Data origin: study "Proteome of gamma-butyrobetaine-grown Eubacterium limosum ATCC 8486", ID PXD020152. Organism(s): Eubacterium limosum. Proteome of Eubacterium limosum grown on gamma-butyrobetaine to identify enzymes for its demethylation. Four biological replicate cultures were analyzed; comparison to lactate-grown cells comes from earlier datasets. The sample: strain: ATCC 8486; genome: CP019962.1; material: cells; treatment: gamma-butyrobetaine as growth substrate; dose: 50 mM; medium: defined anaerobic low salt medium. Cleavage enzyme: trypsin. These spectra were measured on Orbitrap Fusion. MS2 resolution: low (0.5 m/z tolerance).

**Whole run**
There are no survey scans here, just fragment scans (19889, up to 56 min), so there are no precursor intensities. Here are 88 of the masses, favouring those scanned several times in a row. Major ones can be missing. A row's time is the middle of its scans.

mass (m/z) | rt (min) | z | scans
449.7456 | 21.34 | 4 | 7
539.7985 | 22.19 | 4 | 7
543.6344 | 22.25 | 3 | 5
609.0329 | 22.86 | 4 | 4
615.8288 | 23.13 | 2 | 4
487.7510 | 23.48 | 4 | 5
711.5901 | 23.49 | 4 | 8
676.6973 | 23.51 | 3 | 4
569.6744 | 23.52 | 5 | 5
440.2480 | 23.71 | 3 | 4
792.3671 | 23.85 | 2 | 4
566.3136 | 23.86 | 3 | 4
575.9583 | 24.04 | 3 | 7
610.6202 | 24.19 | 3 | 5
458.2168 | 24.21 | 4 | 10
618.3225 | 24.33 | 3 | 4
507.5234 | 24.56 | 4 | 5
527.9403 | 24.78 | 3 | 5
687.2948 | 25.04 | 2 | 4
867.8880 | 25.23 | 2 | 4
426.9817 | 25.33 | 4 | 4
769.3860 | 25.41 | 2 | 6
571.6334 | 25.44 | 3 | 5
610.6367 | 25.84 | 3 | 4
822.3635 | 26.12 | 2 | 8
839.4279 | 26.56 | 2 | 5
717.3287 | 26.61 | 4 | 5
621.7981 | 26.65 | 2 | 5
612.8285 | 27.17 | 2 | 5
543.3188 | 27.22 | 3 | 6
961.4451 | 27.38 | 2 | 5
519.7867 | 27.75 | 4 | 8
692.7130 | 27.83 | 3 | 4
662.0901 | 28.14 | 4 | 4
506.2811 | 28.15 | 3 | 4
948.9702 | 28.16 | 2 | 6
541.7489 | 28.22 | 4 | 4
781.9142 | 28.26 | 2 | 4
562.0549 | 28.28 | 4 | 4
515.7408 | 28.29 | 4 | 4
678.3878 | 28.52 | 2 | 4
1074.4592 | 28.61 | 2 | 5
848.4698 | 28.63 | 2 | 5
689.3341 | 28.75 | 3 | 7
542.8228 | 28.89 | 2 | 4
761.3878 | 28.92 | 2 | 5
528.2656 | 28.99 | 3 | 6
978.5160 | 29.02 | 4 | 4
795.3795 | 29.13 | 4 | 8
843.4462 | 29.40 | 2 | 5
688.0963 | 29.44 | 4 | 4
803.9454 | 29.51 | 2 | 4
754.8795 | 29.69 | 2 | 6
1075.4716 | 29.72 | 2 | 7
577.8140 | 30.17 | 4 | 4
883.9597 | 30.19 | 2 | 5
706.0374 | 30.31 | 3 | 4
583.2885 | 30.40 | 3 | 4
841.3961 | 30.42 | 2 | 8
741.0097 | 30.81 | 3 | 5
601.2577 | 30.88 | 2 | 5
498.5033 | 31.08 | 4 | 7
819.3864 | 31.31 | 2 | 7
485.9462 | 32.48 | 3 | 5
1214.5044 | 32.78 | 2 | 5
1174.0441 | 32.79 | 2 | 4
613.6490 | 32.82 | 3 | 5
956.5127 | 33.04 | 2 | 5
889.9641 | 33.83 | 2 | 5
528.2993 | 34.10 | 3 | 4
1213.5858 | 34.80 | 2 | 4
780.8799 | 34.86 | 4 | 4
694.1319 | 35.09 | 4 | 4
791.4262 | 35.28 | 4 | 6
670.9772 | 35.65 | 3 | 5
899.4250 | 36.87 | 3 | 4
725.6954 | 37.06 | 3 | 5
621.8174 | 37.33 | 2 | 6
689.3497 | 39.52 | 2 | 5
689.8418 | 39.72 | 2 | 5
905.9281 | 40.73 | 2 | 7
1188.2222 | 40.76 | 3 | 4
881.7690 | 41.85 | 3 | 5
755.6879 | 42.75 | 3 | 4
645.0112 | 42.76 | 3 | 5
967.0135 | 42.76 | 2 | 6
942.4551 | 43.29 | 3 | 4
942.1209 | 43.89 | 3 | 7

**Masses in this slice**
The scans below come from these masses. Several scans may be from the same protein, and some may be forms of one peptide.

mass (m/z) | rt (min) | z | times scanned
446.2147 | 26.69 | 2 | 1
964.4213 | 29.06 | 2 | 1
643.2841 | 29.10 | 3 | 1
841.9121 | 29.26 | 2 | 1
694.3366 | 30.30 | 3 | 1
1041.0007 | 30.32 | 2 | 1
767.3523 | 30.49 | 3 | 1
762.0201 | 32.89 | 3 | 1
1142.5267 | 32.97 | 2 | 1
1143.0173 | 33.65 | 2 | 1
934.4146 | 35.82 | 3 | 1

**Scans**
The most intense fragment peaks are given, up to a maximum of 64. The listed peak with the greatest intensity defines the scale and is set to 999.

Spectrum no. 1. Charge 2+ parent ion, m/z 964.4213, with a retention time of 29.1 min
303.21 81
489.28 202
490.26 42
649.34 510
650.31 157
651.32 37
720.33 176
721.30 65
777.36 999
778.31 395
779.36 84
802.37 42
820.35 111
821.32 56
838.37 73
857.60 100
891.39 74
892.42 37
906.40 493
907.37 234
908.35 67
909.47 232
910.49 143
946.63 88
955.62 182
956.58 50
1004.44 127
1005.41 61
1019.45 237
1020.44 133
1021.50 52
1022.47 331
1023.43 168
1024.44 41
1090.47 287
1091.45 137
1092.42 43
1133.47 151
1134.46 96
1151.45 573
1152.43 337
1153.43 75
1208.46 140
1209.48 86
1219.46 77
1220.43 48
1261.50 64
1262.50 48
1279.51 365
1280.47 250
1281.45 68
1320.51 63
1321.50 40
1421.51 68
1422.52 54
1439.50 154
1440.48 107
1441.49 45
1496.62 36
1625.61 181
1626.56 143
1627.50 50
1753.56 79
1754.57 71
Match: DVYETTEALEGAC[Carbamidomethyl]GEGAR (almost certain, 99%)
Matched peaks: y3 303.21, y5 489.28, y5 13C 490.26, y6 649.34, y6 13C 650.31, y7 720.33, y7 13C 721.30, y8 777.36, y8 13C 778.31, b7-18 820.35, b7 838.37, y16^2+ 857.60, b8-18 891.39, b8-18 13C 892.42, y9 906.40, y9 13C 907.37, b8 909.47, b8 13C 910.49, p-18^2+ 955.62, b9-18 1004.44, b9-18 13C 1005.41, y10 1019.45, y10 13C 1020.44, b9 1022.47, b9 13C 1023.43, y11 1090.47, y11 13C 1091.45, b10-18 1133.47, b10-18 13C 1134.46, b10 1151.45, b10 13C 1152.43, b11 1208.46, b11 13C 1209.48, y12 1219.46, y12 13C 1220.43, b12-18 1261.50, b12-18 13C 1262.50, b12 1279.51, b12 13C 1280.47, y13 1320.51, y13 13C 1321.50, b13 1439.50, b13 13C 1440.48, b14 1496.62, b15 1625.61, b15 13C 1626.56

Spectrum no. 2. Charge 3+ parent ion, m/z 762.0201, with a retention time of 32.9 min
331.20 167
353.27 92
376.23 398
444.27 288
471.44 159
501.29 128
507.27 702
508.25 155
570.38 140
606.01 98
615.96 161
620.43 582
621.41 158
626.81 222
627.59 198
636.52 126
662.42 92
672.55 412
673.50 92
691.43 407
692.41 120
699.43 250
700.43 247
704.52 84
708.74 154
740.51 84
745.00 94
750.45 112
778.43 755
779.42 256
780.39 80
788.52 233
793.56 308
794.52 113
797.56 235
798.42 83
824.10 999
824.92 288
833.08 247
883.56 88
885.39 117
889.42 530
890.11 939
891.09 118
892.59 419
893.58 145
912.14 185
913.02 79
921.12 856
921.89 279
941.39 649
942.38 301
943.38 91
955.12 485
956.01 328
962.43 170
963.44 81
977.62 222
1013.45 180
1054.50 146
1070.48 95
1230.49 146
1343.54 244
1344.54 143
Match: VAC[Carbamidomethyl]IGPTGEQGC[Carbamidomethyl]LYSAIMNDK (almost certain, 99%)
Matched peaks: b3 331.20, y3 376.23, b4 444.27, y8^2+ 471.44, b5 501.29, y4 507.27, y4 13C 508.25, a6 570.38, b12^2+ 615.96, y5 620.43, y5 13C 621.41, y11^2+ 636.52, b13^2+ 672.55, y6 691.43, y6 13C 692.41, b7 699.43, b14-18^2+ 745.00, y7 778.43, y7 13C 779.42, b15-18^2+ 788.52, y14^2+ 793.56, b15^2+ 797.56, b16-18^2+ 824.10, b16^2+ 833.08, y16-18^2+ 883.56, b9 885.39, b17^2+ 889.42, y16^2+ 892.59, y17-18^2+ 912.14, y17^2+ 921.12, y8 941.39, y8 13C 942.38, b18^2+ 955.12, y18^2+ 977.62, b10 1013.45, y9 1054.50, b11 1070.48, b12 1230.49, b13 1343.54, b13 13C 1344.54

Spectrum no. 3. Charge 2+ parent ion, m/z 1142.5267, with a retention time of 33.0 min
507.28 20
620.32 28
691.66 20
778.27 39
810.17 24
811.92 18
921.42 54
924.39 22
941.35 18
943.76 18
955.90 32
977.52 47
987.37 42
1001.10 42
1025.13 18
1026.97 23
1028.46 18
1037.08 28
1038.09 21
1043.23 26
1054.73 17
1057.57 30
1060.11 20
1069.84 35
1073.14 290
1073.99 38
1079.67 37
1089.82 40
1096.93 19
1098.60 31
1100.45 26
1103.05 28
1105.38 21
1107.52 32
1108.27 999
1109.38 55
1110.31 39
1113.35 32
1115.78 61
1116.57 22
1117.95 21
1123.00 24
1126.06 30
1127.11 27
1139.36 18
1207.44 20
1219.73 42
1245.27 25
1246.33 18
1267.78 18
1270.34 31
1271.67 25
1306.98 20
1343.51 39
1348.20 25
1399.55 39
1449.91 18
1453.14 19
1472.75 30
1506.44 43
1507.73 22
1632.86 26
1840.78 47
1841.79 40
Same neutral mass as scan 2, at another charge and at about the same time. The peaks in common include scan 2's b13, y4, y5, y7, y8 and y18^2+.
Match: VAC[Carbamidomethyl]IGPTGEQGC[Carbamidomethyl]LYSAIMNDK (highly likely, 90%)
Matched peaks: y4 507.28, y5 620.32, y7 778.27, y8-17 924.39, y8 941.35, y18^2+ 977.52, y19^2+ 1057.57, b13 1343.51, y12 1399.55, b14 1506.44, y17 1840.78, y17 13C 1841.79

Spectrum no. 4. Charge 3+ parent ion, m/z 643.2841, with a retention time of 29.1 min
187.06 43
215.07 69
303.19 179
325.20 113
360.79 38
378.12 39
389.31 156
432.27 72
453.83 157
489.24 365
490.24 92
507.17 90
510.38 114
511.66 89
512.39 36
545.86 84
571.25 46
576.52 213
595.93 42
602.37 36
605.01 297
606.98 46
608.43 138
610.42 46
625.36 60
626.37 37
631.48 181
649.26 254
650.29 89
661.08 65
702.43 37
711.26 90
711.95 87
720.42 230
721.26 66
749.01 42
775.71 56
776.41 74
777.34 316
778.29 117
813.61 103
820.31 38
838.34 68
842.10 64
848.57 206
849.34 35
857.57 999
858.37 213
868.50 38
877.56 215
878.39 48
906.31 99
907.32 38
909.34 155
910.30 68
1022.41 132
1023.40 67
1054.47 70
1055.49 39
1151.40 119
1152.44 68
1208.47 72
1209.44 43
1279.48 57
Same neutral mass as scan 1, in a different charge state and at about the same time. Shared peaks include that scan's b11, b12, y3, y5, y6, y8, y9 and y16^2+.
Match: DVYETTEALEGAC[Carbamidomethyl]GEGAR (almost certain, 99%)
Matched peaks: a2 187.06, b2 215.07, y3 303.19, y6^2+ 325.20, y7^2+ 360.79, b3 378.12, y8^2+ 389.31, y4 432.27, y9^2+ 453.83, y5 489.24, y5 13C 490.24, b4 507.17, y10^2+ 510.38, b9^2+ 511.66, y11^2+ 545.86, b10^2+ 576.52, b11-18^2+ 595.93, b11^2+ 605.01, y12^2+ 610.42, b12-18^2+ 631.48, y6 649.26, y6 13C 650.29, y13^2+ 661.08, y14^2+ or b13-18^2+ 711.26, b13^2+ or y7 720.42, b14^2+ 749.01, y8 777.34, y8 13C 778.29, b15^2+ 813.61, b7-18 820.31, b7 838.34, y16-18^2+ 848.57, y16^2+ 857.57, b17-18^2+ 868.50, b17^2+ 877.56, y9 906.31, y9 13C 907.32, b8 909.34, b8 13C 910.30, b9 1022.41, b9 13C 1023.40, b10 1151.40, b10 13C 1152.44, b11 1208.47, b11 13C 1209.44, b12 1279.48

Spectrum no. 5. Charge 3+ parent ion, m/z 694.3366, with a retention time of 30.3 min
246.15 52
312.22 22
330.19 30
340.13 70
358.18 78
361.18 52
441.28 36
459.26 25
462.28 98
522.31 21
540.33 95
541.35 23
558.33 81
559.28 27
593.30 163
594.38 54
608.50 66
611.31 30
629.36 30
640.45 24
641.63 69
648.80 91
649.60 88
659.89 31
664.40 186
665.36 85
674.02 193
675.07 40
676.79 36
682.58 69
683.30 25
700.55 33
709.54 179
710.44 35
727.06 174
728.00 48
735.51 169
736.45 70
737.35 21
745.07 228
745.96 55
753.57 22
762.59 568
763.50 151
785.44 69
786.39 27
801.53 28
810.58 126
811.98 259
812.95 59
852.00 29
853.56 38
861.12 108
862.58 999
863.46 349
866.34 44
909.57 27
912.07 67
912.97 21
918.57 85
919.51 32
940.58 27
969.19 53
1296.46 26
Match: GSGGVTVARPEGFMAAMTDAR (almost certain, 99%)
Matched peaks: y2 246.15, a5 330.19, b5-18 340.13, b5 358.18, y3 361.18, b6-18 441.28, b6 459.26, y4 462.28, b7-18 540.33, b7-18 13C 541.35, b7 558.33, b7 13C 559.28, y5 593.30, y5 13C 594.38, b8-18 611.31, b8 629.36, y12^2+ 648.80, y6 664.40, y6 13C 665.36, b14^2+ 674.02, b15^2+ 709.54, y13^2+ 727.06, y7 735.51, y7 13C 736.45, b16^2+ 745.07, y14^2+ 762.59, b9 785.44, b9 13C 786.39, b17^2+ 810.58, y15^2+ 811.98, b18^2+ 861.12, y16^2+ 862.58, y8 866.34, y17^2+ 912.07, b19^2+ 918.57, y18^2+ 940.58, y19^2+ 969.19

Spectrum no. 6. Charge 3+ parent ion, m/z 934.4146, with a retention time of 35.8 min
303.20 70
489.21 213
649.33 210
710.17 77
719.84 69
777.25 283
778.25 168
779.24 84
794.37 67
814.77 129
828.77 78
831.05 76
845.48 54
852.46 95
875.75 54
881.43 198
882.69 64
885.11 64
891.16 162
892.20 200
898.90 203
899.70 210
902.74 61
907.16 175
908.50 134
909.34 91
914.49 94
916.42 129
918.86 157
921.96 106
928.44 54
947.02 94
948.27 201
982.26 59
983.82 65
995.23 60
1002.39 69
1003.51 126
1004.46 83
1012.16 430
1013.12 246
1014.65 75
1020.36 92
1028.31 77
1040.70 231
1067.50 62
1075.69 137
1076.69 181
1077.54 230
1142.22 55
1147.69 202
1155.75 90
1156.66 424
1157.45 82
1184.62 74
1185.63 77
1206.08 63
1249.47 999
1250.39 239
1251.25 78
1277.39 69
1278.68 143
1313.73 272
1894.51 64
Match: DASDLWGKDVYETTEALEGAC[Carbamidomethyl]GEGAR[Deamidated] (less likely, 25%); DASDLWGKDVYETTEALEGAC[Carbamidomethyl]GEGAR with an M+1 precursor (less likely, 5%); anything else (more likely than not, 70%)
A deamidated peptide is hard to tell from a heavier isotope of the unmodified one.
Matched peaks for the leading candidate: b16^2+ 891.16, y9 907.16, p-18^3+ 928.44, b17^2+ 948.27, y10-18 1002.39, b18-18^2+ 1003.51, b18^2+ 1012.16, y10 1020.36, b19^2+ 1040.70, b20-18^2+ 1067.50, b20^2+ 1076.69, b21^2+ 1156.66, b23^2+ 1249.47, b25^2+ 1313.73, b17 1894.51

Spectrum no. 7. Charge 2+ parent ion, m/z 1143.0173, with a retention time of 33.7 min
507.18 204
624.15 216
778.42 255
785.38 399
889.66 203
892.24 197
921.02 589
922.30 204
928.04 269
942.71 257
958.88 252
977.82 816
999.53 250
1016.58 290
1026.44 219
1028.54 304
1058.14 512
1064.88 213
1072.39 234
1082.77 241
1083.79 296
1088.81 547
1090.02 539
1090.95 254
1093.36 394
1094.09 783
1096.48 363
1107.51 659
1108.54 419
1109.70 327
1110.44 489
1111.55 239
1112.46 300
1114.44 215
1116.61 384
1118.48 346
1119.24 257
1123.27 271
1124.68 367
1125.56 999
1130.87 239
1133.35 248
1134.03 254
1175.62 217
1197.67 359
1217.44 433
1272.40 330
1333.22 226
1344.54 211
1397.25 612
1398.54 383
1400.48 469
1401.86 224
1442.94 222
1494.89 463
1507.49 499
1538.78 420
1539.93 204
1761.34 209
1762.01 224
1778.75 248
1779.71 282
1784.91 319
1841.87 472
Against scan 3, the neutral mass is about 0.98 Da heavier. The peaks in common include scan 3's y4, y7 and y18^2+.
Match: VAC[Carbamidomethyl]IGPTGEQ[Deamidated]GC[Carbamidomethyl]LYSAIMNDK (more likely than not, 70%); anything else (less likely, 30%)
Matched peaks: y4 507.18, y7 778.42, y18^2+ 977.82, y19^2+ 1058.14, y20^2+ 1093.36, p-18^2+ 1134.03, b13 1344.54, y12 1400.48, b14 1507.49, b17 1778.75, b17 13C 1779.71, y16 1784.91, y17 1841.87

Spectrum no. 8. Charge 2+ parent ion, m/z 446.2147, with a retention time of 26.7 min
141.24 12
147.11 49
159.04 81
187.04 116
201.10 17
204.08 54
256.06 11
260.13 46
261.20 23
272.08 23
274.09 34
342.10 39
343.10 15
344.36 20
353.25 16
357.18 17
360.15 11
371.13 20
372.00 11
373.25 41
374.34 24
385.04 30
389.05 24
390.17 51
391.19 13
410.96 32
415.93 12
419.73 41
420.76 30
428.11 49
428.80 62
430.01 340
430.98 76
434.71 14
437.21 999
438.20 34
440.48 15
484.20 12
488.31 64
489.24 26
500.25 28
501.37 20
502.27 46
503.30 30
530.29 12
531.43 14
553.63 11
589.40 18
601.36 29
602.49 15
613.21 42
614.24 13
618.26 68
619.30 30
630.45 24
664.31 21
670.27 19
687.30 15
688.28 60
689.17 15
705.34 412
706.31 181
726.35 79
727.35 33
Match: DASDLWGK (almost certain, 99%)
Matched peaks: y1 147.11, b2 187.04, y2 204.08, b3 274.09, b4 389.05, y3 390.17, y3 13C 391.19, p-18^2+ 437.21, b5 502.27, y5-17 601.36, y5-17 13C 602.49, y5 618.26, y5 13C 619.30, y6 705.34, y6 13C 706.31

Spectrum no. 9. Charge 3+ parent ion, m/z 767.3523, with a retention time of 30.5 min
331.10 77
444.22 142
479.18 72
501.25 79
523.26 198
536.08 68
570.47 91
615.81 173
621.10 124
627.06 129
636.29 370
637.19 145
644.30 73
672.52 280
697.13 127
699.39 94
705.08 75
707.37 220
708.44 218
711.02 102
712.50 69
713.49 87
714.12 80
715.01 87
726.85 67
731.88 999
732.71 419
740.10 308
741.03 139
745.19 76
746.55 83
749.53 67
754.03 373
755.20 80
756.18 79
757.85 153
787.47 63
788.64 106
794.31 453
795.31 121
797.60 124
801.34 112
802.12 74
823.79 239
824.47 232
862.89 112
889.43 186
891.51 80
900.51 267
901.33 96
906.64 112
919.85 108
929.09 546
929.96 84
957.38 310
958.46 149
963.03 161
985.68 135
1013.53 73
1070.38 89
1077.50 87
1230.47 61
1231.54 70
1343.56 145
Against scan 3, this peptide measures about 16.00 Da heavier. Recurring here: scan 3's b13. Shifted by that mass, divided by the ion's charge: that scan's y4 to 523.26, y5 to 636.29, y7 to 794.31, y8 to 957.38, y18^2+ to 985.68.
Match: VAC[Carbamidomethyl]IGPTGEQGC[Carbamidomethyl]LYSAIM[Oxidation]NDK (almost certain, 99%)
Matched peaks: b3 331.10, b4 444.22, y8^2+ 479.18, b5 501.25, y4 523.26, y10^2+ or b12^2+ 615.81, y5 636.29, y5 13C 637.19, y11^2+ 644.30, b13^2+ 672.52, b7 or y12-18^2+ 699.39, y6 707.37, b14^2+ 754.03, y7 794.31, y7 13C 795.31, b15^2+ 797.60, y14^2+ 801.34, b17^2+ 889.43, y16-18^2+ 891.51, y16^2+ 900.51, y17-18^2+ 919.85, y17^2+ 929.09, y8 957.38, y8 13C 958.46, b18^2+ 963.03, y18^2+ 985.68, b10 1013.53, y9 or b11 1070.38, b20^2+ 1077.50, b13 1343.56

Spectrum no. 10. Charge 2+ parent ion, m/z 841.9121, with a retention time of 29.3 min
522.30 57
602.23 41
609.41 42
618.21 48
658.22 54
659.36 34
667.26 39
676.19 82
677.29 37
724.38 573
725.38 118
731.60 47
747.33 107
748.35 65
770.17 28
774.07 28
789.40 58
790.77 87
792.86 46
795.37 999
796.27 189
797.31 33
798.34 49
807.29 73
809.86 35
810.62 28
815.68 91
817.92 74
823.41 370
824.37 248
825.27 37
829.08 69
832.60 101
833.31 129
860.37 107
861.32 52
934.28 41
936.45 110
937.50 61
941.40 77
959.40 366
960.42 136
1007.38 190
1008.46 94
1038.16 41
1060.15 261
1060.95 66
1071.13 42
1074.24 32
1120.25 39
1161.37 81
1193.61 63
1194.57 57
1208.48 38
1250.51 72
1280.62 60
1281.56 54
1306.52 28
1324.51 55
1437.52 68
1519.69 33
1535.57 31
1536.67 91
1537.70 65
Match: ADDTSGEALVDSYLVK (almost certain, 99%)
Matched peaks: y4 522.30, y5 609.41, b7-18 658.22, b7 676.19, b7 13C 677.29, y6 724.38, y6 13C 725.38, b8 747.33, b8 13C 748.35, y7 823.41, y7 13C 824.37, b9 860.37, b9 13C 861.32, y8 936.45, y8 13C 937.50, b10-18 941.40, b10 959.40, b10 13C 960.42, y9 1007.38, y9 13C 1008.46, b12 1161.37, y11 1193.61, y11 13C 1194.57, y12 1280.62, y12 13C 1281.56, b13-18 1306.52, b13 1324.51, b14 1437.52, b15 1536.67, b15 13C 1537.70

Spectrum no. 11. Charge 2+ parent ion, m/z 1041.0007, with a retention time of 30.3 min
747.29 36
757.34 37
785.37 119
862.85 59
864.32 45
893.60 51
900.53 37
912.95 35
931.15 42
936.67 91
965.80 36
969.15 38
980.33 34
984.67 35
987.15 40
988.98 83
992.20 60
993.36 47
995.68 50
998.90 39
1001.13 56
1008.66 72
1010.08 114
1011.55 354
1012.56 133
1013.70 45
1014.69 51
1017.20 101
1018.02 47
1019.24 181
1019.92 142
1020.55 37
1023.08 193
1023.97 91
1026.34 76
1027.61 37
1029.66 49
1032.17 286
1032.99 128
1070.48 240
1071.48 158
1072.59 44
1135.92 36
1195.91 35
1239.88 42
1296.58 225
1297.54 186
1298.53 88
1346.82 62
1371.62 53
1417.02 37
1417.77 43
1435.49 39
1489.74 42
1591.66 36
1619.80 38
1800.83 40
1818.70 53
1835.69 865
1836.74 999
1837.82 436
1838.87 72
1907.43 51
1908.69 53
Match: GSGGVTVARPEGFMAAMTDAR (almost certain, 99%)
Matched peaks: a9 757.34, b9 785.37, y19^2+ 969.15, b11 1011.55, b11 13C 1012.56, p-18^2+ 1032.17, y10 1070.48, y10 13C 1071.48, y12 1296.58, y12 13C 1297.54, b15 1417.77, b17 1619.80, b19 1835.69, b19 13C 1836.74

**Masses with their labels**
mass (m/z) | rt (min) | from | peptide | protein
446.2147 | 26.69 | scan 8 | DASDLWGK | Aldehyde ferredoxin oxidoreductase (A0AAC9W3R8)
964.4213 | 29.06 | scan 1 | DVYETTEALEGAC[Carbamidomethyl]GEGAR | Aldehyde ferredoxin oxidoreductase (A0AAC9W3R8)
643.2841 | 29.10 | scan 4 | DVYETTEALEGAC[Carbamidomethyl]GEGAR | Aldehyde ferredoxin oxidoreductase (A0AAC9W3R8)
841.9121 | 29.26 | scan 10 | ADDTSGEALVDSYLVK | Aldehyde ferredoxin oxidoreductase (A0AAC9W3R8)
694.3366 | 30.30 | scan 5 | GSGGVTVARPEGFMAAMTDAR | Aldehyde ferredoxin oxidoreductase (A0AAC9W3R8)
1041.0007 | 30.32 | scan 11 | GSGGVTVARPEGFMAAMTDAR | Aldehyde ferredoxin oxidoreductase (A0AAC9W3R8)
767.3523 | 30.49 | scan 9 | VAC[Carbamidomethyl]IGPTGEQGC[Carbamidomethyl]LYSAIM[Oxidation]NDK | Aldehyde ferredoxin oxidoreductase (A0AAC9W3R8)
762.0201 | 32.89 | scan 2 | VAC[Carbamidomethyl]IGPTGEQGC[Carbamidomethyl]LYSAIMNDK | Aldehyde ferredoxin oxidoreductase (A0AAC9W3R8)
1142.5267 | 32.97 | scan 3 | VAC[Carbamidomethyl]IGPTGEQGC[Carbamidomethyl]LYSAIMNDK | Aldehyde ferredoxin oxidoreductase (A0AAC9W3R8)
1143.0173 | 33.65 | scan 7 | VAC[Carbamidomethyl]IGPTGEQ[Deamidated]GC[Carbamidomethyl]LYSAIMNDK (uncertain) | Aldehyde ferredoxin oxidoreductase (A0AAC9W3R8), if the peptide is right
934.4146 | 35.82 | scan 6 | DASDLWGKDVYETTEALEGAC[Carbamidomethyl]GEGAR[Deamidated] (only a guess) | Aldehyde ferredoxin oxidoreductase (A0AAC9W3R8), if the peptide is right

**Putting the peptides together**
- Scans 1, 2, 3, 4, 5, 8, 9, 10 and 11: 5 peptides of Aldehyde ferredoxin oxidoreductase (B2M23_16025, A0AAC9W3R8). These scans cover residues 133-179, 204-224 and 269-284 of its 598 residues. Scans 6 and 7 may belong here too.